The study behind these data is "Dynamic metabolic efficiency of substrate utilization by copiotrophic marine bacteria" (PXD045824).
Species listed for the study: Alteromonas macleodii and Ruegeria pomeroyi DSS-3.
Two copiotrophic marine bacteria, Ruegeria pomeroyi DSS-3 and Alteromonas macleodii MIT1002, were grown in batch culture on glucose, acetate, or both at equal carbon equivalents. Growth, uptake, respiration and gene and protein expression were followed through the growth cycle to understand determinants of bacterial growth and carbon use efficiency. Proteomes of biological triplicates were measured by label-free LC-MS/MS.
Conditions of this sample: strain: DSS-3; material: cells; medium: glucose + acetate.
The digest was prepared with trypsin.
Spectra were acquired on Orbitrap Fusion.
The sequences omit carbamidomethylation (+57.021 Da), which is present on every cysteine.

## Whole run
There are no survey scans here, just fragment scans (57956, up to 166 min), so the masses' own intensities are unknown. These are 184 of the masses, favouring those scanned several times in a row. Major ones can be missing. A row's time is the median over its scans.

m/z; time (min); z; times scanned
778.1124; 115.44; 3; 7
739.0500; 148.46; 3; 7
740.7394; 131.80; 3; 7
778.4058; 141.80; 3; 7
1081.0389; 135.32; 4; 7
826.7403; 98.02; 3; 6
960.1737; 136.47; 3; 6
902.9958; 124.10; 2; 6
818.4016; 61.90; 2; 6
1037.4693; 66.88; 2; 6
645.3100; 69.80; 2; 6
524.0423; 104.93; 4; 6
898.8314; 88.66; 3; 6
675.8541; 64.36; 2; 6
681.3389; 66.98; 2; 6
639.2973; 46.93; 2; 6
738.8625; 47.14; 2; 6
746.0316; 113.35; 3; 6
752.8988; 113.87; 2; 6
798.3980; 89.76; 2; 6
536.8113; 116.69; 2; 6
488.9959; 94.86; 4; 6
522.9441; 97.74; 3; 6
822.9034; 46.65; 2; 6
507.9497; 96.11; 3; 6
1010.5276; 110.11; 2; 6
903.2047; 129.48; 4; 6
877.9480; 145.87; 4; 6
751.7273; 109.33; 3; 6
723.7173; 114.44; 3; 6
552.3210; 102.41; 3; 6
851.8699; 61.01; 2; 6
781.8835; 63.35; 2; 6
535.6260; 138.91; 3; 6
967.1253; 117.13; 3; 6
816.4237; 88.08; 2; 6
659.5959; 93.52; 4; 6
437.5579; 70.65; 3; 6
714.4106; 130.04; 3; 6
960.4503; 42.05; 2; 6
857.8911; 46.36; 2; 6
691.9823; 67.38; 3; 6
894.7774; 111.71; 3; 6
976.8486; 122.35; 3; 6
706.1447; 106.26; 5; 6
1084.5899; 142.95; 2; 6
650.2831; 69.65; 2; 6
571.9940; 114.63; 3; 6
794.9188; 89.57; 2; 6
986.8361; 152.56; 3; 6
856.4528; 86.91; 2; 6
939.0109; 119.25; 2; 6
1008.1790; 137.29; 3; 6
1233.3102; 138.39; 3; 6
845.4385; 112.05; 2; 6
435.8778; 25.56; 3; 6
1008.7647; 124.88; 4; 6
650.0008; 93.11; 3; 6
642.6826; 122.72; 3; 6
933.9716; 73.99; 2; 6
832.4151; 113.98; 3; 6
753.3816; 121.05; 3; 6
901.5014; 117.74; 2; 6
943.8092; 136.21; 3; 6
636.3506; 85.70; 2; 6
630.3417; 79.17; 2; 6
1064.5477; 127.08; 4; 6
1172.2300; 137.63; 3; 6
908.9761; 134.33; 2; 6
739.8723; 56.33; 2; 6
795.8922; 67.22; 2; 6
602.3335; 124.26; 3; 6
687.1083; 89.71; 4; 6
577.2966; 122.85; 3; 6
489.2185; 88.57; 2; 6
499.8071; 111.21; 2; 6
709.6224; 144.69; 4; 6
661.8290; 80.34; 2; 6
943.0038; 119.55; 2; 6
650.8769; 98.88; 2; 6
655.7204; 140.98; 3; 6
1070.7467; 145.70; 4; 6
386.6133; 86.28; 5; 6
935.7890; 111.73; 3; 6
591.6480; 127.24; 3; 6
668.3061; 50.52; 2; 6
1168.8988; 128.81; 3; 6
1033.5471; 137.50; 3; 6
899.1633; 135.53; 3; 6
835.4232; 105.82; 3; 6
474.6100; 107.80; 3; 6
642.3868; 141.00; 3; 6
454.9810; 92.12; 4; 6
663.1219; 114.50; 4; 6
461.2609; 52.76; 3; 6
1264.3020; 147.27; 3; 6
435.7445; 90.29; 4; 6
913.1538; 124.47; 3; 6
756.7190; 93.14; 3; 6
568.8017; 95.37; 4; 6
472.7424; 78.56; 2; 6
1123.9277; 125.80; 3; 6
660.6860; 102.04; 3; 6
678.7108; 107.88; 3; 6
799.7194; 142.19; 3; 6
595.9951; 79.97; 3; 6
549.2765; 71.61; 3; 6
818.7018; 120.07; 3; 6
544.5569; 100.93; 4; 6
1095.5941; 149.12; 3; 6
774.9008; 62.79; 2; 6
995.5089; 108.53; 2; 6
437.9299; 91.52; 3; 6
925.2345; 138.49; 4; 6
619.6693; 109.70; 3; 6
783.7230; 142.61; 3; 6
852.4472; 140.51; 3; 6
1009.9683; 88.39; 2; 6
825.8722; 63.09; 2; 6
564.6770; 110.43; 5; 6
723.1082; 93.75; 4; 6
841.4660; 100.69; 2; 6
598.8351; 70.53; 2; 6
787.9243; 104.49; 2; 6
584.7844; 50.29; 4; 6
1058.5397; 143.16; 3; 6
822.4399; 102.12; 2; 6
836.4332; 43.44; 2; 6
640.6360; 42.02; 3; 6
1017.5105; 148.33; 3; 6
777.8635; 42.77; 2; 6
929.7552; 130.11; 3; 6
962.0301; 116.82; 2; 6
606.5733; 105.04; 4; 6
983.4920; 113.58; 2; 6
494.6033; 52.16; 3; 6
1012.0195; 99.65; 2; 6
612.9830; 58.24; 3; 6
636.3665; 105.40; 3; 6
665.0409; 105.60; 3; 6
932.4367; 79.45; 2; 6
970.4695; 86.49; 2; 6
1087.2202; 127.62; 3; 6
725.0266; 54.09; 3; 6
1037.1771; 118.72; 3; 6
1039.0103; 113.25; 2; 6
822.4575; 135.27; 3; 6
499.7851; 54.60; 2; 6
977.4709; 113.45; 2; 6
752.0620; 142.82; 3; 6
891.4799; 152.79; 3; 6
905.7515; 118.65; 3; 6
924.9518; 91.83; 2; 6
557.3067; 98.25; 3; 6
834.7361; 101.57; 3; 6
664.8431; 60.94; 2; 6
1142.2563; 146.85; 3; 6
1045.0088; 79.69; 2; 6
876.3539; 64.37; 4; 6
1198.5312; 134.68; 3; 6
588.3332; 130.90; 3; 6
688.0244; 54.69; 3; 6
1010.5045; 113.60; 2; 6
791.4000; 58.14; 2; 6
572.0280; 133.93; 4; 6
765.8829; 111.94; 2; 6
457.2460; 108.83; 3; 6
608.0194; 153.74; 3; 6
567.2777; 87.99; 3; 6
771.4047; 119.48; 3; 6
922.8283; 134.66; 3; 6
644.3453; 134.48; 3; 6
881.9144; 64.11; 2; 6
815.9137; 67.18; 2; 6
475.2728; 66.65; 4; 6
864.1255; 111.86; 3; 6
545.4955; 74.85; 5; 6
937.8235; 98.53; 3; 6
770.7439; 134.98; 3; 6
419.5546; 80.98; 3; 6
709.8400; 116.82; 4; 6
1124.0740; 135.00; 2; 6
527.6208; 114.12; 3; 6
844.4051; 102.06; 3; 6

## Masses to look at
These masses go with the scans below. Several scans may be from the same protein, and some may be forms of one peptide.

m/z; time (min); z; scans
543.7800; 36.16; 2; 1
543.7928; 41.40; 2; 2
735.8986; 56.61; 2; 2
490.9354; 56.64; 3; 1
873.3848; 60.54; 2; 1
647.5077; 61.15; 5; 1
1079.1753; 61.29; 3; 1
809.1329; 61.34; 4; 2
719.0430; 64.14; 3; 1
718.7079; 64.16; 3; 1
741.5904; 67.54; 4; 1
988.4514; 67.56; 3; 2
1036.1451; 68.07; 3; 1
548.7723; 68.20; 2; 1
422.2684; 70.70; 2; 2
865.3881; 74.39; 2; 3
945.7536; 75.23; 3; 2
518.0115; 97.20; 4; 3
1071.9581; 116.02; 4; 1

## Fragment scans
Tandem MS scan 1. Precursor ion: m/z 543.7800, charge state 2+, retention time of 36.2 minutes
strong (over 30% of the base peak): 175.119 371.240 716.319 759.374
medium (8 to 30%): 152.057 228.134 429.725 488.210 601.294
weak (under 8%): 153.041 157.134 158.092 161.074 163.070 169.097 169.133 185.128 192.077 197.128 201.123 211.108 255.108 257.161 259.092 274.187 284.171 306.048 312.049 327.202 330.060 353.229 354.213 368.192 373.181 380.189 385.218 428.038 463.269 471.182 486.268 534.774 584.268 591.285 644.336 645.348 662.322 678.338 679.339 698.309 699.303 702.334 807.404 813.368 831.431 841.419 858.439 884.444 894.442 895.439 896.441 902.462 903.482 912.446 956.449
Explained peaks: 158.092 -> y1-17 | 169.133 -> int(PV-28) | 175.119 -> y1 | 197.128 -> int(PV) | 201.123 -> a2 | 211.108 -> b2-18 | 257.161 -> y2-17 | 274.187 -> y2 | 353.229 -> y3-18 | 354.213 -> y3-17 | 368.192 -> b3-17 | 371.240 -> y3 | 373.181 -> int(DRT) | 385.218 -> b3 | 429.725 -> y7^2+ | 486.268 -> b4 | 488.210 -> int(DRTD) | 534.774 -> p-18^2+ | 584.268 -> b5-17 | 601.294 -> b5 | 698.309 -> b6-18 | 699.303 -> b6-17 | 702.334 -> y6 | 716.319 -> b6 | 813.368 -> b7 | 841.419 -> y7-17 | 858.439 -> y7 | 884.444 -> a8 | 894.442 -> b8-18 | 895.439 -> b8-18 isotope | 912.446 -> b8 | 956.449 -> y8-17
Likeliest peptide: LDRTDDPVR, probability 99%
From: RNA polymerase sigma factor RpoD (rpoD, Q5LSL7)
Likely also present: VQVPAGSQSGR (2+), giving 228.134 -> b2 | 327.202 -> b3 | 591.285 -> y6 | 662.322 -> y7 | 759.374 -> y8

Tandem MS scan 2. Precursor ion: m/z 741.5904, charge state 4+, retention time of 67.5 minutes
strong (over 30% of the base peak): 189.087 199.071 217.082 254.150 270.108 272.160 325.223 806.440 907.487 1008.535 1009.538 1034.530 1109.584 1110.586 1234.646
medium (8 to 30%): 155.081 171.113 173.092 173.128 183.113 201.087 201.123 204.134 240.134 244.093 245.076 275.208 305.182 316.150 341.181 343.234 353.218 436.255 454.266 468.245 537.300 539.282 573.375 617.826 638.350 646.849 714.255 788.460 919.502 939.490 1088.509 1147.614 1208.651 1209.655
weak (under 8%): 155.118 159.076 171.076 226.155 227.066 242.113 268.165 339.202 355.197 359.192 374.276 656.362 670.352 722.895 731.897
Explained peaks: 189.087 -> a2 | 199.071 -> b2-18 | 217.082 -> b2 | 270.108 -> b3-18 | 275.208 -> y2 | 316.150 -> int(EVS) | 355.197 -> int(KPE) | 374.276 -> y3 | 573.375 -> y5 | 617.826 -> y11^2+ | 714.255 -> int(PEDQED) | 788.460 -> y7 | 919.502 -> y8 | 1034.530 -> y9 | 1088.509 -> y19^2+ | 1147.614 -> y10 | 1234.646 -> y11
Likeliest peptide: DTAEDQKPEDQEDEVSLDMSQAQVKK, probability 90%
From: RNA polymerase sigma factor RpoD (rpoD, Q5LSL7)
Likely also present: IGTVTTTPGIAYTGK (2+), giving 171.113 -> b2 | 204.134 -> y2 | 272.160 -> b3 | 305.182 -> y3 | 468.245 -> y4 | 539.282 -> y5 | 806.440 -> y8 | 907.487 -> y9 | 1008.535 -> y10 | 1109.584 -> y11 | 1208.651 -> y12

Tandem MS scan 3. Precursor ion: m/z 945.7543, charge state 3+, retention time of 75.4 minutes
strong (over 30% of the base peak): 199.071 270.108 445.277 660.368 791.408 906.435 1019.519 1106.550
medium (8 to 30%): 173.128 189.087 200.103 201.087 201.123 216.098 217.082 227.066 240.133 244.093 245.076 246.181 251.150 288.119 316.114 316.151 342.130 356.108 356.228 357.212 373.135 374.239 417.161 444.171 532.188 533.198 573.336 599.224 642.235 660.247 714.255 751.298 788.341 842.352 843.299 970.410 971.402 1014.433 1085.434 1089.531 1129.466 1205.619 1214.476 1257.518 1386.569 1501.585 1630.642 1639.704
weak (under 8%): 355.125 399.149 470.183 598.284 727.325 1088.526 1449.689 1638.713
Relative to scan 2, the neutral mass is about 128.09 Da lighter. The peaks in common include that scan's b2. Shifted by that mass: scan 2's y3 to 246.181 (y2 here), y5 to 445.277 (y4 here), y7 to 660.368 (y6 here), y8 to 791.408 (y7 here), y9 to 906.435 (y8 here).
Explained peaks: 173.128 -> int(SL-28) | 189.087 -> a2 | 199.071 -> b2-18 | 200.103 -> int(QA) | 201.087 -> int(AE) | 201.123 -> int(SL) | 216.098 -> int(SQ) | 217.082 -> b2 | 227.066 -> int(ED-18) | 244.093 -> int(DQ) | 245.076 -> int(ED) | 246.181 -> y2 | 270.108 -> b3-18 | 288.119 -> b3 | 316.114 -> int(AED) | 316.151 -> int(EVS) | 342.130 -> int(PED) | 355.125 -> int(EDQ-18) | 356.228 -> y3-18 | 357.212 -> y3-17 | 373.135 -> int(EDQ) | 374.239 -> y3 | 399.149 -> b4-18 | 417.161 -> b4 | 444.171 -> int(AEDQ) | 445.277 -> y4 | 532.188 -> b5 | 573.336 -> y5 | 642.235 -> b6-18 | 660.247 -> b6 | 660.368 -> y6 | 714.255 -> int(PEDQED) | 751.298 -> b13^2+ | 788.341 -> b7 | 791.408 -> y7 | 906.435 -> y8 | 1014.433 -> b9 | 1019.519 -> y9 | 1089.531 -> y10-17 | 1106.550 -> y10 | 1129.466 -> b10 | 1205.619 -> y11 | 1257.518 -> b11 | 1386.569 -> b12 | 1449.689 -> y13 | 1501.585 -> b13 | 1630.642 -> b14
Likeliest peptide: DTAEDQKPEDQEDEVSLDMSQAQVK, probability 99%
From: RNA polymerase sigma factor RpoD (rpoD, Q5LSL7)

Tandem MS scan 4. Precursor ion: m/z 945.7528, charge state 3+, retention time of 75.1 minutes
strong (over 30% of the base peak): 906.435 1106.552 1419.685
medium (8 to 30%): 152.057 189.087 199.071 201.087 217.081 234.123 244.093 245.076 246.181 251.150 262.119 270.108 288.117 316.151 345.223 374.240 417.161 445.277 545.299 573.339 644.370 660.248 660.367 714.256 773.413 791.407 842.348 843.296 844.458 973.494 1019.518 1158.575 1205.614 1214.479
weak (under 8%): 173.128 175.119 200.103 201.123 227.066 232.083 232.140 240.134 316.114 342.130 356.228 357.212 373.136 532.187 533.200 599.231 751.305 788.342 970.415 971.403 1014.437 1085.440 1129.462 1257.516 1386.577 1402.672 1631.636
Same precursor as scan 3 and at about the same time. Shared peaks include scan 3's y4, y5, y6, y7, y8, y9, y10 and y11.
Explained peaks: 173.128 -> int(SL-28) | 189.087 -> a2 | 199.071 -> b2-18 | 200.103 -> int(QA) | 201.087 -> int(AE) | 201.123 -> int(SL) | 217.081 -> b2 | 227.066 -> int(ED-18) | 244.093 -> int(DQ) | 245.076 -> int(ED) | 246.181 -> y2 | 270.108 -> b3-18 | 288.117 -> b3 | 316.114 -> int(AED) | 316.151 -> int(EVS) | 342.130 -> int(PED) | 356.228 -> y3-18 | 357.212 -> y3-17 | 373.136 -> int(EDQ) | 374.240 -> y3 | 417.161 -> b4 | 445.277 -> y4 | 532.187 -> b5 | 573.339 -> y5 | 599.231 -> int(PEDQE) | 660.248 -> b6 | 660.367 -> y6 | 714.256 -> int(PEDQED) | 751.305 -> b13^2+ | 788.342 -> b7 | 791.407 -> y7 | 906.435 -> y8 | 1014.437 -> b9 | 1019.518 -> y9 | 1106.552 -> y10 | 1129.462 -> b10 | 1205.614 -> y11 | 1257.516 -> b11 | 1386.577 -> b12
Likeliest peptide: DTAEDQKPEDQEDEVSLDMSQAQVK, probability 99%
From: RNA polymerase sigma factor RpoD (rpoD, Q5LSL7)

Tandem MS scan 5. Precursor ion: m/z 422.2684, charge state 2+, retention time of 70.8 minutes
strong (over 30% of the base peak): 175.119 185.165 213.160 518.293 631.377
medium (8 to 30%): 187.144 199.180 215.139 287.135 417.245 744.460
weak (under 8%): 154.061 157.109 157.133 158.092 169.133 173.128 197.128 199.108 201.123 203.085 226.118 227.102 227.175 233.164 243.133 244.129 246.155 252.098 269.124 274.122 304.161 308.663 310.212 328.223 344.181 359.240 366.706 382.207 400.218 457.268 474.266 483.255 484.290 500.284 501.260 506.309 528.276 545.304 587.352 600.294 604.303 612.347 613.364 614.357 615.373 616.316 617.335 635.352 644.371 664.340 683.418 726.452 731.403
Explained peaks: 157.109 -> y1-18 | 158.092 -> y1-17 | 175.119 -> y1 | 185.165 -> a2 | 187.144 -> int(IT-28) | 197.128 -> int(IT-18) | 199.180 -> int(LI-28) | 213.160 -> b2 | 215.139 -> int(IT) | 227.175 -> int(LI) | 243.133 -> int(LE) | 287.135 -> y2-17 | 304.161 -> y2 | 310.212 -> int(LIT-18) | 328.223 -> int(LIT) | 344.181 -> int(TLE) | 400.218 -> y3-17 | 417.245 -> y3 | 457.268 -> int(ITLE) | 500.284 -> y4-18 | 518.293 -> y4 | 613.364 -> y5-18 | 631.377 -> y5 | 726.452 -> y6-18 | 744.460 -> y6
Likeliest peptide: VLITLER, probability 99%
From: RNA polymerase sigma factor RpoD (rpoD, Q5LSL7)

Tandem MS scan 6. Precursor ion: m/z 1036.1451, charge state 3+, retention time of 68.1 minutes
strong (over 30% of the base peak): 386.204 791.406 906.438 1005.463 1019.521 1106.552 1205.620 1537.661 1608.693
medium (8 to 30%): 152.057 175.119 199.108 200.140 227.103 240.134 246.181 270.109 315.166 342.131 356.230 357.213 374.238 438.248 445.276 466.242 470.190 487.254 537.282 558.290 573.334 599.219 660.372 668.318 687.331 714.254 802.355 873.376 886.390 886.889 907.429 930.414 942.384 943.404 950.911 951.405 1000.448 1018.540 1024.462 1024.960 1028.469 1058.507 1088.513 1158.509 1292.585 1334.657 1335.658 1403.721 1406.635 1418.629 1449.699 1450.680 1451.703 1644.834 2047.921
Explained peaks: 199.108 -> int(PE-28) | 200.140 -> int(AK) | 227.103 -> int(PE) | 246.181 -> y2 | 315.166 -> int(AKD) | 342.131 -> int(PED) | 356.230 -> y3-18 | 357.213 -> y3-17 | 374.238 -> y3 | 386.204 -> b4 | 445.276 -> y4 | 470.190 -> int(PEDQ) | 487.254 -> b5 | 558.290 -> b6 | 573.334 -> y5 | 660.372 -> y6 | 687.331 -> b7 | 714.254 -> int(PEDQED) | 791.406 -> y7 | 802.355 -> b8 | 886.390 -> b16^2+ | 886.889 -> b16^2+ isotope | 906.438 -> y8 | 930.414 -> b9 | 942.384 -> b17-17^2+ | 950.911 -> b17^2+ | 951.405 -> b17^2+ isotope | 1000.448 -> b18^2+ | 1019.521 -> y9 | 1024.462 -> y18^2+ | 1024.960 -> y18^2+ isotope | 1058.507 -> b10 | 1088.513 -> y19^2+ | 1106.552 -> y10 | 1205.620 -> y11 | 1334.657 -> y12 | 1335.658 -> y12 isotope | 1449.699 -> y13 | 2047.921 -> y18
Likeliest peptide: AAKDTAEDQKPEDQEDEVSLDMSQAQVK isolated at M+1, probability 99%
From: RNA polymerase sigma factor RpoD (rpoD, Q5LSL7)

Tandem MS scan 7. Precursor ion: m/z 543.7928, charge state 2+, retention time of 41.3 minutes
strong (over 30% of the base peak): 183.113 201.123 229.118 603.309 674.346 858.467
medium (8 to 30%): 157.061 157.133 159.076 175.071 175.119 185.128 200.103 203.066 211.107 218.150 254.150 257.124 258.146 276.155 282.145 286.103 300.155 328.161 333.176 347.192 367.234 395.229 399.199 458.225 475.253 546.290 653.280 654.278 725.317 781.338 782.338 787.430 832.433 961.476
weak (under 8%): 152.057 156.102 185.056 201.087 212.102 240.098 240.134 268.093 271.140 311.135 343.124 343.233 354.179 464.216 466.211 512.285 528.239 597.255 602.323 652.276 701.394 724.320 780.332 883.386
Explained peaks: 157.133 -> int(AL-28) | 185.128 -> int(AL) | 200.103 -> int(AQ) | 201.087 -> int(AE) | 201.123 -> a2 | 211.107 -> b2-18 | 229.118 -> b2 | 257.124 -> int(GAQ) | 258.146 -> y2-18 | 271.140 -> int(AQA) | 276.155 -> y2 | 282.145 -> b3-18 | 300.155 -> b3 | 328.161 -> int(AGAQ) | 347.192 -> y3 | 395.229 -> b4-18 | 458.225 -> y4-17 | 475.253 -> y4 | 546.290 -> y5 | 603.309 -> y6 | 674.346 -> y7 | 787.430 -> y8 | 858.467 -> y9
Likeliest peptide: EVALAGAQAEK, probability 99%
From: RNA polymerase sigma factor RpoD (rpoD, Q5LSL7)
Likely also present: DSTGAGMMDAK (2+), giving 203.066 -> b2 | 218.150 -> y2 | 333.176 -> y3 | 464.216 -> y4 | 652.276 -> y6 | 780.332 -> y8

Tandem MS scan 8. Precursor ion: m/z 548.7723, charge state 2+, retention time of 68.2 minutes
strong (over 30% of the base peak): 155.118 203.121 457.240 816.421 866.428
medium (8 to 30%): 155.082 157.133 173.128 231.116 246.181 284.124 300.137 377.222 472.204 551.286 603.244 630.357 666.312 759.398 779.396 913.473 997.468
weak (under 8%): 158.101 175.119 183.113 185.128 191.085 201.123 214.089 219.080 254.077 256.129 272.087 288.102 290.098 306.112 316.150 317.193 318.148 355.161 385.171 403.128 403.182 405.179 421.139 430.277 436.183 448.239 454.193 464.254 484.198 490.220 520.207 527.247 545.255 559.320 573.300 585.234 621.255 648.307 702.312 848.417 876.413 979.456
Explained peaks: 173.128 -> int(SI-28) | 183.113 -> int(SI-18) | 191.085 -> int(MS-28) | 201.123 -> int(SI) | 203.121 -> a2 | 219.080 -> int(MS) | 231.116 -> b2 | 246.181 -> y2 | 272.087 -> int(DSS-18) | 288.102 -> int(SSM-18) | 290.098 -> int(DSS) | 300.137 -> b3-18 | 306.112 -> int(SSM) | 316.150 -> int(SID) | 318.148 -> b3 | 377.222 -> y3 | 403.182 -> int(SIDS) | 405.179 -> int(SSMV) | 421.139 -> int(DSSM) | 464.254 -> y4 | 551.286 -> y5 | 648.307 -> y6-18 | 666.312 -> y6 | 702.312 -> b7-18 | 779.396 -> y7 | 848.417 -> y8-18 | 866.428 -> y8 | 979.456 -> y9-18 | 997.468 -> y9
Likeliest peptide: VMSIDSSMVK, probability 99%
From: RNA polymerase sigma factor RpoD (rpoD, Q5LSL7)

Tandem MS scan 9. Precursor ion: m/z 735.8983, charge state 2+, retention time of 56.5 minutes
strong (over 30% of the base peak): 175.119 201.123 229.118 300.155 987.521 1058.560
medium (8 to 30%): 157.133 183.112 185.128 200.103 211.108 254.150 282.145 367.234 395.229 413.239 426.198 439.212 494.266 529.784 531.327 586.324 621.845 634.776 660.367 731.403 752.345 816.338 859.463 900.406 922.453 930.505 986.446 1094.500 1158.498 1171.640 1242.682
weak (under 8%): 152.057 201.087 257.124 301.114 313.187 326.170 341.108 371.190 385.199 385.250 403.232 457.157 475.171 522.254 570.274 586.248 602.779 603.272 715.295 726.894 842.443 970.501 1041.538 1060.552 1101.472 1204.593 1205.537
Relative to scan 7, this peptide measures about 384.21 Da heavier. Recurring here: scan 7's b2 and b3. Shifted by that mass: scan 7's y2 to 660.367 (y5 here), y3 to 731.403 (y6 here), y4 to 859.463 (y7 here), y5 to 930.505 (y8 here), y6 to 987.521 (y9 here).
Explained peaks: 175.119 -> y1 | 200.103 -> int(AQ) | 201.087 -> int(AE) | 201.123 -> a2 | 211.108 -> b2-18 | 229.118 -> b2 | 257.124 -> int(GAQ) | 282.145 -> b3-18 | 300.155 -> b3 | 395.229 -> b4-18 | 403.232 -> y3 | 413.239 -> b4 | 494.266 -> y9^2+ | 529.784 -> y10^2+ | 531.327 -> y4 | 586.324 -> y11^2+ | 621.845 -> y12^2+ | 660.367 -> y5 | 726.894 -> p-18^2+ | 731.403 -> y6 | 842.443 -> y7-17 | 859.463 -> y7 | 930.505 -> y8 | 970.501 -> y9-17 | 987.521 -> y9 | 1041.538 -> y10-17 | 1058.560 -> y10 | 1171.640 -> y11 | 1242.682 -> y12
Likeliest peptide: EVALAGAQAEKLDR, probability 99%
From: RNA polymerase sigma factor RpoD (rpoD, Q5LSL7)
Likely also present: LAQGDGITEM(+15.99)YEK (2+), giving 185.128 -> b2 | 313.187 -> b3 | 715.295 -> y5 | 986.446 -> y8 | 1101.472 -> y9 | 1158.498 -> y10

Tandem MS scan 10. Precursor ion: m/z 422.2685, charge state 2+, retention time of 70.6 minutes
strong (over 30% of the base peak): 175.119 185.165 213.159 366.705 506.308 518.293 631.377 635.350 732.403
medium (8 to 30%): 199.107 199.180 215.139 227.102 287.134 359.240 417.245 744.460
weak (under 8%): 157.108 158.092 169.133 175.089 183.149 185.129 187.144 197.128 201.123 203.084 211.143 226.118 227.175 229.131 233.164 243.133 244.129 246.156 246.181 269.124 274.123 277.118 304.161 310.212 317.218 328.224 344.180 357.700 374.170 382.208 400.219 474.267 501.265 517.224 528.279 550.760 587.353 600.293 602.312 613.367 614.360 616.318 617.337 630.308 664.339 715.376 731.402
Same precursor as scan 5 and at about the same time. Recurring here: scan 5's b2, y1, y2, y3, y4, y5 and y6.
Explained peaks: 157.108 -> y1-18 | 158.092 -> y1-17 | 175.119 -> y1 | 185.165 -> a2 | 187.144 -> int(IT-28) | 197.128 -> int(IT-18) | 199.180 -> int(LI-28) | 213.159 -> b2 | 215.139 -> int(IT) | 227.175 -> int(LI) | 243.133 -> int(LE) | 287.134 -> y2-17 | 304.161 -> y2 | 310.212 -> int(LIT-18) | 328.224 -> int(LIT) | 344.180 -> int(TLE) | 400.219 -> y3-17 | 417.245 -> y3 | 501.265 -> y4-17 | 518.293 -> y4 | 613.367 -> y5-18 | 631.377 -> y5 | 744.460 -> y6
Likeliest peptide: VLITLER, probability 99%
From: RNA polymerase sigma factor RpoD (rpoD, Q5LSL7)
Likely also present: IPEFIAR (2+), giving 211.143 -> b2 | 246.156 -> y2 | 359.240 -> y3 | 506.308 -> y4 | 635.350 -> y5 | 732.403 -> y6

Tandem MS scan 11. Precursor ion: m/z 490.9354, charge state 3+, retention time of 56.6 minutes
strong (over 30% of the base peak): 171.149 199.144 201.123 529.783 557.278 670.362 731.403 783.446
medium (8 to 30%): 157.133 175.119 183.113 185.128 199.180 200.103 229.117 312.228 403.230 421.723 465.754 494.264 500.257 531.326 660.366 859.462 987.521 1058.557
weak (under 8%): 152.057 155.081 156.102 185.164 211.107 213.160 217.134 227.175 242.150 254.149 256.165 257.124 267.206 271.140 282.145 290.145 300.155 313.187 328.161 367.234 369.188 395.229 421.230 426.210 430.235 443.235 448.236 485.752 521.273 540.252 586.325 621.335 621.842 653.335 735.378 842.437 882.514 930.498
The same neutral mass as scan 9, at another charge and at about the same time. Shared peaks include scan 9's y7, y8, y9, y9^2+, y10, y10^2+, y11^2+ and y12^2+.
Explained peaks: 175.119 -> y1 | 200.103 -> int(AGA) | 201.123 -> a2 | 211.107 -> b2-18 | 229.117 -> b2 | 242.150 -> int(LAG) | 256.165 -> int(ALA) | 257.124 -> int(GAQ) | 271.140 -> int(AQA) | 282.145 -> b3-18 | 290.145 -> y2 | 300.155 -> b3 | 313.187 -> int(ALAG) | 328.161 -> int(AGAQ) | 395.229 -> b4-18 | 403.230 -> y3 | 421.230 -> y7-18^2+ | 421.723 -> y7-17^2+ | 430.235 -> y7^2+ | 465.754 -> y8^2+ | 485.752 -> y9-17^2+ | 494.264 -> y9^2+ | 521.273 -> y10-17^2+ | 529.783 -> y10^2+ | 531.326 -> y4 | 586.325 -> y11^2+ | 621.842 -> y12^2+ | 660.366 -> y5 | 731.403 -> y6 | 842.437 -> y7-17 | 859.462 -> y7 | 930.498 -> y8 | 987.521 -> y9 | 1058.557 -> y10
Likeliest peptide: EVALAGAQAEKLDR, probability 99%
From: RNA polymerase sigma factor RpoD (rpoD, Q5LSL7)
Likely also present: VVILGGGPNR (2+), giving 199.144 -> b2 | 312.228 -> b3 | 443.235 -> y4 | 500.257 -> y5 | 557.278 -> y6 | 670.362 -> y7 | 783.446 -> y8 | 882.514 -> y9

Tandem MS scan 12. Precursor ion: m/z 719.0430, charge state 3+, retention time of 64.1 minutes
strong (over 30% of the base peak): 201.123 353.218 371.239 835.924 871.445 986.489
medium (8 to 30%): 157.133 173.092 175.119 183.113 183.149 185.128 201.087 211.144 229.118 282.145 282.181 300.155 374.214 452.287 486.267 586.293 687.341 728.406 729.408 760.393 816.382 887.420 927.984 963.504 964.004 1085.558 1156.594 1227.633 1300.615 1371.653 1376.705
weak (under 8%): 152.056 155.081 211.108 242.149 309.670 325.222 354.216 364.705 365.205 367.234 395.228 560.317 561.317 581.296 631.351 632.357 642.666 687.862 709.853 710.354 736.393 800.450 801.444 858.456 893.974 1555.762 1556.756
Explained peaks: 175.119 -> y1 | 201.123 -> a2 | 211.108 -> b2-18 | 229.118 -> b2 | 242.149 -> int(LAG) | 282.145 -> b3-18 | 300.155 -> b3 | 354.216 -> y3-17 | 371.239 -> y3 | 395.228 -> b4-18 | 486.267 -> y4 | 835.924 -> y15^2+ | 871.445 -> y16^2+ | 927.984 -> y17^2+ | 963.504 -> y18^2+ | 964.004 -> y18^2+ isotope
Likeliest peptide: EVALAGAQAEKLDRTDDPVR isolated at M+1, probability 90%
From: RNA polymerase sigma factor RpoD (rpoD, Q5LSL7)

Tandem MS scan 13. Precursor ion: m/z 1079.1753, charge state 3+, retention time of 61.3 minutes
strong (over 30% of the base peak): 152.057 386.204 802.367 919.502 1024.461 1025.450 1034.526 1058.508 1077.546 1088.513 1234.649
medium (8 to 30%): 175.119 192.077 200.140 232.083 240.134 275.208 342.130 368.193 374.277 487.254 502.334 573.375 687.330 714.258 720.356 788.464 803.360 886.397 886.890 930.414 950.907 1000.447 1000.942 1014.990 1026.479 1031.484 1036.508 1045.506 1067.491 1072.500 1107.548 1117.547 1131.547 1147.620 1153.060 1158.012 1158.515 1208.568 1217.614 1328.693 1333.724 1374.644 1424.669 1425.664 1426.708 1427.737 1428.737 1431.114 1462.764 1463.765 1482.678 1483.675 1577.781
Explained peaks: 200.140 -> int(AK) | 275.208 -> y2 | 342.130 -> int(PED) | 368.193 -> b4-18 | 374.277 -> y3 | 386.204 -> b4 | 487.254 -> b5 | 502.334 -> y4 | 573.375 -> y5 | 687.330 -> b7 | 714.258 -> int(PEDQED) | 788.464 -> y7 | 802.367 -> b8 | 886.397 -> b16^2+ | 919.502 -> y8 | 930.414 -> b9 | 950.907 -> b17^2+ | 1000.447 -> b18^2+ | 1000.942 -> b18^2+ isotope | 1031.484 -> y18-17^2+ | 1034.526 -> y9 | 1058.508 -> b10 | 1072.500 -> p-18^3+ | 1088.513 -> y19^2+ | 1147.620 -> y10 | 1158.012 -> b21^2+ | 1158.515 -> b21^2+ isotope | 1217.614 -> y11-17 | 1234.649 -> y11 | 1333.724 -> y12 | 1424.669 -> y25^2+ | 1462.764 -> y13 | 1463.765 -> y13 isotope | 1577.781 -> y14
Likeliest peptide: AAKDTAEDQKPEDQEDEVSLDMSQAQVKK isolated at M+2, probability 99%
From: RNA polymerase sigma factor RpoD (rpoD, Q5LSL7)

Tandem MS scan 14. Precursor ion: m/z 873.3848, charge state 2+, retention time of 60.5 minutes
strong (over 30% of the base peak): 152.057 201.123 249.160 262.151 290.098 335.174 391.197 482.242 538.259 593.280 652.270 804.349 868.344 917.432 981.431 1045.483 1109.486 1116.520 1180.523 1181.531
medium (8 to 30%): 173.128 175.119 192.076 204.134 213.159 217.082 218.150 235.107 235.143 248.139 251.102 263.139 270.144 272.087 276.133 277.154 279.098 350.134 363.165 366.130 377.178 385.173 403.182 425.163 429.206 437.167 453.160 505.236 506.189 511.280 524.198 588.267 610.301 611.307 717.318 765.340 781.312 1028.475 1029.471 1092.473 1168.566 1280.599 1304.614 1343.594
Explained peaks: 173.128 -> a2 | 175.119 -> y1 | 201.123 -> b2 | 262.151 -> y2 | 270.144 -> b3-18 | 272.087 -> int(SSD-18) | 290.098 -> int(SSD) | 350.134 -> int(DYA) | 363.165 -> int(YAQ) | 366.130 -> int(SDY) | 377.178 -> y3 | 385.173 -> b4-18 | 403.182 -> b4 | 437.167 -> int(SDYA) | 453.160 -> int(SSDY) | 505.236 -> y4 | 652.270 -> y5 | 717.318 -> y6-64 | 765.340 -> b7 | 781.312 -> y6 | 804.349 -> y7-64 | 868.344 -> y7 | 917.432 -> y8-64 | 981.431 -> y8 | 1045.483 -> y9-64 | 1109.486 -> y9 | 1116.520 -> y10-64 | 1180.523 -> y10 | 1181.531 -> y10 isotope | 1343.594 -> y11
Likeliest peptide: ISSDYAQLSEM(+15.99)QDSR, probability 99%
From: RNA polymerase sigma factor RpoD (rpoD, Q5LSL7)

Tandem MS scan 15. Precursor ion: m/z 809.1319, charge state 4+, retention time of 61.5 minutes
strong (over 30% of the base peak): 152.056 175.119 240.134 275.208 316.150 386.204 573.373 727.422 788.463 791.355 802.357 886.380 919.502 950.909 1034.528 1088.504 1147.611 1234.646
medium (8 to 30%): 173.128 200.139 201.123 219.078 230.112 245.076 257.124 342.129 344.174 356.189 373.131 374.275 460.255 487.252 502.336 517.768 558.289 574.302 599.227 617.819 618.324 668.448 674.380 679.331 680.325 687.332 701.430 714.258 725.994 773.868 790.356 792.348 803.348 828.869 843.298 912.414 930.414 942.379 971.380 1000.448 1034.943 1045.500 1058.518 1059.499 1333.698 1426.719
Against scan 2, the neutral mass is about 270.17 Da heavier. The peaks in common include scan 2's y5, y7, y8, y9, y10, y11, y11^2+ and y19^2+. Shifted by that mass: scan 2's b2 to 487.252 (b5 here).
Explained peaks: 173.128 -> int(SL-28) | 200.139 -> int(AK) | 201.123 -> int(SL) | 219.078 -> int(MS) | 245.076 -> int(ED) | 275.208 -> y2 | 316.150 -> int(EVS) | 342.129 -> int(PED) | 344.174 -> b7^2+ | 374.275 -> y3 | 386.204 -> b4 | 460.255 -> y8^2+ | 487.252 -> b5 | 502.336 -> y4 | 517.768 -> y9^2+ | 558.289 -> b6 | 573.373 -> y5 | 574.302 -> y10^2+ | 599.227 -> int(PEDQE) | 617.819 -> y11^2+ | 618.324 -> y11^2+ isotope | 687.332 -> b7 | 701.430 -> y6 | 714.258 -> int(PEDQED) | 788.463 -> y7 | 802.357 -> b8 | 828.869 -> b15^2+ | 886.380 -> b16^2+ | 912.414 -> b9-18 | 919.502 -> y8 | 930.414 -> b9 | 942.379 -> b17-17^2+ | 950.909 -> b17^2+ | 1000.448 -> b18^2+ | 1034.528 -> y9 | 1034.943 -> b19-18^2+ | 1058.518 -> b10 | 1088.504 -> y19^2+ | 1147.611 -> y10 | 1234.646 -> y11 | 1333.698 -> y12
Likeliest peptide: AAKDTAEDQKPEDQEDEVSLDMSQAQVKK, probability 99%
From: RNA polymerase sigma factor RpoD (rpoD, Q5LSL7)

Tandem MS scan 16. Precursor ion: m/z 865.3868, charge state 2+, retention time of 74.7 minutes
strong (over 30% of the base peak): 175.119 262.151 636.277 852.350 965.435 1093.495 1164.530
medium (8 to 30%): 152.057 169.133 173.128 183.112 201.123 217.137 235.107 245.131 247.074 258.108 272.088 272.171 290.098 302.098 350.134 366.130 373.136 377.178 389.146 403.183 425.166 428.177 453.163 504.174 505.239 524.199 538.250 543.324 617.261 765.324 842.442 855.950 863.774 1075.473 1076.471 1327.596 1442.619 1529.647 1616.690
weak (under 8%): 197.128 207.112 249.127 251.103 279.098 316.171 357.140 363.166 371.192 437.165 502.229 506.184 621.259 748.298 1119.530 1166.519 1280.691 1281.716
Relative to scan 14, the neutral mass is about 16.00 Da lighter. Recurring here: scan 14's b2, b4, y1, y2, y3 and y4. Shifted by that mass: that scan's y5 to 636.277, y6 to 765.324, y7 to 852.350, y8 to 965.435, y9 to 1093.495.
Explained peaks: 173.128 -> a2 | 175.119 -> y1 | 183.112 -> b2-18 | 201.123 -> b2 | 207.112 -> int(YA-28) | 235.107 -> int(YA) | 251.103 -> int(DY-28) | 262.151 -> y2 | 272.088 -> int(SSD-18) | 279.098 -> int(DY) | 290.098 -> int(SSD) | 350.134 -> int(DYA) | 363.166 -> int(YAQ) | 366.130 -> int(SDY) | 377.178 -> y3 | 389.146 -> int(EMQ) | 403.183 -> b4 | 437.165 -> int(SDYA) | 453.163 -> int(SSDY) | 504.174 -> int(EMQD) | 505.239 -> y4 | 538.250 -> y9-18^2+ | 636.277 -> y5 | 748.298 -> y6-17 | 765.324 -> y6 | 852.350 -> y7 | 965.435 -> y8 | 1075.473 -> y9-18 | 1093.495 -> y9 | 1164.530 -> y10 | 1327.596 -> y11 | 1442.619 -> y12 | 1529.647 -> y13 | 1616.690 -> y14
Likeliest peptide: ISSDYAQLSEMQDSR, probability 99%
From: RNA polymerase sigma factor RpoD (rpoD, Q5LSL7)

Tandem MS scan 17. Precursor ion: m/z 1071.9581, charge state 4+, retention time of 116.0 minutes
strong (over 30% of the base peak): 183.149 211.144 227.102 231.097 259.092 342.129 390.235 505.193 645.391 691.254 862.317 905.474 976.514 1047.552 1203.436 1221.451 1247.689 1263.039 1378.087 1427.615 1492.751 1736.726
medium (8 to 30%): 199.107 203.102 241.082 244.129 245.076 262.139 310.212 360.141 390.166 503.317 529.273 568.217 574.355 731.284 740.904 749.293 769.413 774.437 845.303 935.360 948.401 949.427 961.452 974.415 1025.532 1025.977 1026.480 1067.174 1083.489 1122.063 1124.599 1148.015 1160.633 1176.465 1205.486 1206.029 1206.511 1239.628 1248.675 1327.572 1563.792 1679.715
Explained peaks: 183.149 -> int(PI-28) | 199.107 -> int(TP) | 211.144 -> int(PI) | 227.102 -> int(PE) | 231.097 -> a2 | 241.082 -> b2-18 | 244.129 -> y2-18 | 245.076 -> int(ED) | 259.092 -> b2 | 262.139 -> y2 | 310.212 -> int(PIV) | 342.129 -> b3-18 | 360.141 -> b3 | 390.166 -> int(PEY) | 390.235 -> y3 | 503.317 -> y4 | 505.193 -> int(PEYD) | 568.217 -> b5-18 | 574.355 -> y5 | 645.391 -> y6 | 691.254 -> int(PEYDAD) | 731.284 -> b6-18 | 749.293 -> b6 | 774.437 -> y7 | 905.474 -> y8 | 935.360 -> b8 | 961.452 -> y18^2+ | 976.514 -> y9 | 1025.977 -> y19^2+ | 1026.480 -> y19^2+ isotope | 1047.552 -> y10 | 1083.489 -> y20^2+ | 1148.015 -> y21^2+ | 1160.633 -> y11 | 1203.436 -> b11-18 | 1221.451 -> b11 | 1263.039 -> y23^2+ | 1327.572 -> y24^2+ | 1378.087 -> y25^2+ | 1427.615 -> y26^2+ | 1492.751 -> y14 | 1563.792 -> y15
Likeliest peptide: EETPEYDADGNPIVTEDDEDEDDQANMSLAAMEAALKDK, probability 99%
From: RNA polymerase sigma factor RpoD (rpoD, Q5LSL7)
Likely also present: GERPTLEEIVDKIGPFTSASDGTGDDAGPER (3+), giving 529.273 -> y5 | 974.415 -> y10 | 1025.532 -> b9 | 1124.599 -> b10 | 1239.628 -> b11 | 1679.715 -> y17 | 1736.726 -> y18

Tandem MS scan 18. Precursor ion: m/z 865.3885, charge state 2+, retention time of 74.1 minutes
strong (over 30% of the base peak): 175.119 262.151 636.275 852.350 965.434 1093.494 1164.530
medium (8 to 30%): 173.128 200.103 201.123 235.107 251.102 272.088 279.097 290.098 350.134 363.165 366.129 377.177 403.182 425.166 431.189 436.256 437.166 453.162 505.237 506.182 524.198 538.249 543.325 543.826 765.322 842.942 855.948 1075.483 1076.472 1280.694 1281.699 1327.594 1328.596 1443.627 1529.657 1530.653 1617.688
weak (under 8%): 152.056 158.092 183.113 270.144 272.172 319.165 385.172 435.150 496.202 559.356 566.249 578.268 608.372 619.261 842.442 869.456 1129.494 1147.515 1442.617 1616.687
The same precursor as scan 16. The peaks in common include that scan's y7, y8, y9, y10, y11, y12, y13 and y14.
Explained peaks: 158.092 -> y1-17 | 173.128 -> a2 | 175.119 -> y1 | 183.113 -> b2-18 | 200.103 -> int(AQ) | 201.123 -> b2 | 235.107 -> int(YA) | 251.102 -> int(DY-28) | 262.151 -> y2 | 270.144 -> b3-18 | 272.088 -> int(SSD-18) | 279.097 -> int(DY) | 290.098 -> int(SSD) | 350.134 -> int(DYA) | 363.165 -> int(YAQ) | 366.129 -> int(SDY) | 377.177 -> y3 | 385.172 -> b4-18 | 403.182 -> b4 | 437.166 -> int(SDYA) | 453.162 -> int(SSDY) | 505.237 -> y4 | 538.249 -> y9-18^2+ | 566.249 -> b5 | 636.275 -> y5 | 765.322 -> y6 | 852.350 -> y7 | 965.434 -> y8 | 1075.483 -> y9-18 | 1093.494 -> y9 | 1164.530 -> y10 | 1327.594 -> y11 | 1328.596 -> y11 isotope | 1442.617 -> y12 | 1443.627 -> y12 isotope | 1529.657 -> y13 | 1530.653 -> y13 isotope | 1616.687 -> y14 | 1617.688 -> y14 isotope
Likeliest peptide: ISSDYAQLSEMQDSR, probability 99%
From: RNA polymerase sigma factor RpoD (rpoD, Q5LSL7)

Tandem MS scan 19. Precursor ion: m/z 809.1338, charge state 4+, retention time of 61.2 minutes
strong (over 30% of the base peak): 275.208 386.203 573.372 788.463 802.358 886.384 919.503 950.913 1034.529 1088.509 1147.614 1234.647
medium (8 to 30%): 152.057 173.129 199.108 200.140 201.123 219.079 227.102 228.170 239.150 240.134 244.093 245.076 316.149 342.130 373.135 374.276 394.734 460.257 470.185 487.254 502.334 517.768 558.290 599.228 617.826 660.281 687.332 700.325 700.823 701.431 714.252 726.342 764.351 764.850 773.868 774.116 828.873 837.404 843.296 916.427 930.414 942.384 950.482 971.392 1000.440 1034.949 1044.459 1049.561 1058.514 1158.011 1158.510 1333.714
The same precursor as scan 15 and at about the same time. Recurring here: that scan's y8^2+, y9, y9^2+, y10, y11, y11^2+, y12 and y19^2+.
Explained peaks: 173.129 -> int(SL-28) | 199.108 -> int(PE-28) | 200.140 -> int(AK) | 201.123 -> int(SL) | 219.079 -> int(MS) | 227.102 -> int(PE) | 228.170 -> int(VK) | 244.093 -> int(DQ) | 245.076 -> int(ED) | 275.208 -> y2 | 316.149 -> int(EVS) | 342.130 -> int(PED) | 373.135 -> int(EDQ) | 374.276 -> y3 | 386.203 -> b4 | 394.734 -> y7^2+ | 460.257 -> y8^2+ | 470.185 -> int(PEDQ) | 487.254 -> b5 | 502.334 -> y4 | 517.768 -> y9^2+ | 558.290 -> b6 | 573.372 -> y5 | 599.228 -> int(PEDQE) | 617.826 -> y11^2+ | 687.332 -> b7 | 700.325 -> b13^2+ | 700.823 -> b13^2+ isotope | 701.431 -> y6 | 764.351 -> b14^2+ | 764.850 -> b14^2+ isotope | 788.463 -> y7 | 802.358 -> b8 | 828.873 -> b15^2+ | 886.384 -> b16^2+ | 916.427 -> y24^3+ | 919.503 -> y8 | 930.414 -> b9 | 942.384 -> b17-17^2+ | 950.913 -> b17^2+ | 1000.440 -> b18^2+ | 1034.529 -> y9 | 1034.949 -> b19-18^2+ | 1058.514 -> b10 | 1088.509 -> y19^2+ | 1147.614 -> y10 | 1158.011 -> b21^2+ | 1158.510 -> b21^2+ isotope | 1234.647 -> y11 | 1333.714 -> y12
Likeliest peptide: AAKDTAEDQKPEDQEDEVSLDMSQAQVKK, probability 99%
From: RNA polymerase sigma factor RpoD (rpoD, Q5LSL7)

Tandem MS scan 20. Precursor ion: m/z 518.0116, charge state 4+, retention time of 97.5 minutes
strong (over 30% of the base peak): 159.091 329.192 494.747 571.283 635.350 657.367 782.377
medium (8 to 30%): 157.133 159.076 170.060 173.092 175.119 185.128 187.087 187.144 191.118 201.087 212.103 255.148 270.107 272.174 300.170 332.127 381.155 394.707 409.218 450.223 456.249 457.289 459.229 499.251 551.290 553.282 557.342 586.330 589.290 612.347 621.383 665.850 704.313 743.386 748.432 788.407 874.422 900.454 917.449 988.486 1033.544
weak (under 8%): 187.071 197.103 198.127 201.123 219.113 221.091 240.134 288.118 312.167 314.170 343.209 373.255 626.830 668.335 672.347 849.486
Explained peaks: 157.133 -> int(LA-28) | 159.091 -> immonium W | 173.092 -> int(AE-28) | 175.119 -> y1 | 185.128 -> int(LA) | 197.103 -> b2-17 | 201.087 -> int(AE) | 212.103 -> int(PN) | 272.174 -> int(WL-28) | 300.170 -> int(WL) | 312.167 -> y3-17 | 314.170 -> int(LAE) | 329.192 -> y3 | 332.127 -> int(AEM) | 394.707 -> y7^2+ | 450.223 -> y8-18^2+ | 457.289 -> y4 | 459.229 -> y8^2+ | 494.747 -> y9^2+ | 551.290 -> y10^2+ | 571.283 -> b5 | 586.330 -> y5 | 657.367 -> y6 | 668.335 -> b6 | 782.377 -> b7 | 788.407 -> y7 | 917.449 -> y8 | 988.486 -> y9
Likeliest peptide: GRELDPNWLAEMAEKPGR, probability 99%
From: RNA polymerase sigma factor RpoD (rpoD, Q5LSL7)

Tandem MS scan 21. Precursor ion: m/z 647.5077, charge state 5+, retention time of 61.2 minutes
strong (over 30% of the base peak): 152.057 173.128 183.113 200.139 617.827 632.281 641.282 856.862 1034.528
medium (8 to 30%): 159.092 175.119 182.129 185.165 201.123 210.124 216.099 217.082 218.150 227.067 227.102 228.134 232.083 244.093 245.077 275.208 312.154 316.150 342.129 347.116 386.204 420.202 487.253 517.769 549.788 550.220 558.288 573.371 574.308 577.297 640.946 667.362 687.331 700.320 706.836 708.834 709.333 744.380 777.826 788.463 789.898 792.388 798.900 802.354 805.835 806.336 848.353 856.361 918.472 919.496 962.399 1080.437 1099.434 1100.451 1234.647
Same neutral mass as scan 15, at another charge and at about the same time. The peaks in common include that scan's y5, y7, y8, y9, y9^2+, y10^2+, y11 and y11^2+.
Explained peaks: 275.208 -> y2 | 316.150 -> int(EVS) | 342.129 -> int(PED) | 386.204 -> b4 | 487.253 -> b5 | 517.769 -> y9^2+ | 558.288 -> b6 | 573.371 -> y5 | 574.308 -> y10^2+ | 617.827 -> y11^2+ | 667.362 -> y12^2+ | 687.331 -> b7 | 700.320 -> b13^2+ | 788.463 -> y7 | 802.354 -> b8 | 919.496 -> y8 | 1034.528 -> y9 | 1234.647 -> y11
Likeliest peptide: AAKDTAEDQKPEDQEDEVSLDMSQAQVKK, probability 98%
From: RNA polymerase sigma factor RpoD (rpoD, Q5LSL7)
Likely also present: QVTGGFSYHNTDPDNMR (3+), giving 175.119 -> y1 | 228.134 -> b2 | 420.202 -> y3 | 632.281 -> y5 | 848.353 -> y7 | 962.399 -> y8

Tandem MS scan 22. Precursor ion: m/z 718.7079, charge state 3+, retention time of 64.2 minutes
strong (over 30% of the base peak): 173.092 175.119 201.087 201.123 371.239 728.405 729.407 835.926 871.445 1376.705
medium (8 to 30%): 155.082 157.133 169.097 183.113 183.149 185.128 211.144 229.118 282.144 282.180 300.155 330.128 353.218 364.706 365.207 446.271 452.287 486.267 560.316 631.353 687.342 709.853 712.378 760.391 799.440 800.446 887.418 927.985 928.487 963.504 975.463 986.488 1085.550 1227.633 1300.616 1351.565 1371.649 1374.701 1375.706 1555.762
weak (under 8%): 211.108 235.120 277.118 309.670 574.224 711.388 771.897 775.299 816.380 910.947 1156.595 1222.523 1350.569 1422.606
Relative to scan 11, this peptide measures about 683.32 Da heavier. Recurring here: scan 11's b2, b3 and y1. Shifted by that mass, divided by the ion's charge: scan 11's y7^2+ to 771.897 (y13^2+ here), y9^2+ to 835.926 (y15^2+ here), y10^2+ to 871.445 (y16^2+ here), y11^2+ to 927.985 (y17^2+ here), y12^2+ to 963.504 (y18^2+ here).
Explained peaks: 175.119 -> y1 | 201.123 -> a2 | 211.108 -> b2-18 | 229.118 -> b2 | 282.144 -> b3-18 | 300.155 -> b3 | 371.239 -> y3 | 486.267 -> y4 | 771.897 -> y13^2+ | 835.926 -> y15^2+ | 871.445 -> y16^2+ | 927.985 -> y17^2+ | 928.487 -> y17^2+ isotope | 963.504 -> y18^2+
Likeliest peptide: EVALAGAQAEKLDRTDDPVR, probability 90%
From: RNA polymerase sigma factor RpoD (rpoD, Q5LSL7)

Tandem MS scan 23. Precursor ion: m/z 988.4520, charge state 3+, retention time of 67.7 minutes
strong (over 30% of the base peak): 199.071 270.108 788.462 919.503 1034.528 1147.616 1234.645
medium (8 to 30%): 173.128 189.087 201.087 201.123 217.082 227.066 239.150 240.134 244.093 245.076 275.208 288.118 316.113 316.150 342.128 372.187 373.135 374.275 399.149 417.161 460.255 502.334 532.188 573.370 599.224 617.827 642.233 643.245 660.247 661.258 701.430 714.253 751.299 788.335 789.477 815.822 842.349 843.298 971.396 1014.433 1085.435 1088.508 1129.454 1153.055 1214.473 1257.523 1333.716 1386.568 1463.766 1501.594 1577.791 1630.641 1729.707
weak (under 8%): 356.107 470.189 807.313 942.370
The same neutral mass as scan 2, at another charge and at about the same time. The peaks in common include scan 2's y5, y7, y8, y9, y10, y11, y11^2+ and y19^2+.
Explained peaks: 173.128 -> int(SL-28) | 189.087 -> a2 | 199.071 -> b2-18 | 201.087 -> int(AE) | 201.123 -> int(SL) | 217.082 -> b2 | 227.066 -> int(ED-18) | 244.093 -> int(DQ) | 245.076 -> int(ED) | 270.108 -> b3-18 | 275.208 -> y2 | 288.118 -> b3 | 316.113 -> int(AED) | 316.150 -> int(EVS) | 342.128 -> int(PED) | 372.187 -> int(DQK) | 373.135 -> int(EDQ) | 374.275 -> y3 | 399.149 -> b4-18 | 417.161 -> b4 | 460.255 -> y8^2+ | 470.189 -> int(PEDQ) | 502.334 -> y4 | 532.188 -> b5 | 573.370 -> y5 | 617.827 -> y11^2+ | 642.233 -> b6-18 | 660.247 -> b6 | 701.430 -> y6 | 714.253 -> int(PEDQED) | 751.299 -> b13^2+ | 788.335 -> b7 | 788.462 -> y7 | 807.313 -> b14-17^2+ | 815.822 -> b14^2+ | 919.503 -> y8 | 1014.433 -> b9 | 1034.528 -> y9 | 1088.508 -> y19^2+ | 1129.454 -> b10 | 1147.616 -> y10 | 1234.645 -> y11 | 1257.523 -> b11 | 1333.716 -> y12 | 1386.568 -> b12 | 1501.594 -> b13 | 1577.791 -> y14 | 1630.641 -> b14 | 1729.707 -> b15
Likeliest peptide: DTAEDQKPEDQEDEVSLDMSQAQVKK, probability 99%
From: RNA polymerase sigma factor RpoD (rpoD, Q5LSL7)

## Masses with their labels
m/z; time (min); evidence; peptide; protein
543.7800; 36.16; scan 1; LDRTDDPVR; rpoD
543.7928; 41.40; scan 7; EVALAGAQAEK; rpoD
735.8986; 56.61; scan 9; EVALAGAQAEKLDR; rpoD
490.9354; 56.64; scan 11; EVALAGAQAEKLDR; rpoD
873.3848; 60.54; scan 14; ISSDYAQLSEM(+15.99)QDSR; rpoD
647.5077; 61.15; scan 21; AAKDTAEDQKPEDQEDEVSLDMSQAQVKK; rpoD
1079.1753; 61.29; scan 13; AAKDTAEDQKPEDQEDEVSLDMSQAQVKK isolated at M+2; rpoD
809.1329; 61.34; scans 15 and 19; AAKDTAEDQKPEDQEDEVSLDMSQAQVKK; rpoD
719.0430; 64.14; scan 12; EVALAGAQAEKLDRTDDPVR isolated at M+1; rpoD
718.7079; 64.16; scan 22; EVALAGAQAEKLDRTDDPVR; rpoD
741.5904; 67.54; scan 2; DTAEDQKPEDQEDEVSLDMSQAQVKK; rpoD
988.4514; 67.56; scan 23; DTAEDQKPEDQEDEVSLDMSQAQVKK; rpoD
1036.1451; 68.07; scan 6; AAKDTAEDQKPEDQEDEVSLDMSQAQVK isolated at M+1; rpoD
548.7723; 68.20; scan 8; VMSIDSSMVK; rpoD
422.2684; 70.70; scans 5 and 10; VLITLER; rpoD
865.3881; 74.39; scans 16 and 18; ISSDYAQLSEMQDSR; rpoD
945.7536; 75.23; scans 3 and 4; DTAEDQKPEDQEDEVSLDMSQAQVK; rpoD
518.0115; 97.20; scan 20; GRELDPNWLAEMAEKPGR; rpoD
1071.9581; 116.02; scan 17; EETPEYDADGNPIVTEDDEDEDDQANMSLAAMEAALKDK; rpoD

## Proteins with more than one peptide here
- Scans 1, 2, 3, 4, 5, 6, 7, 8, 9, 10, 11, 12, 13, 14, 15, 16, 17, 18, 19, 20, 21, 22 and 23: 13 peptides of RNA polymerase sigma factor RpoD (rpoD, Q5LSL7). These scans cover residues 2-30, 99-118, 213-273, 327-336 and 354-371 of its 660 residues.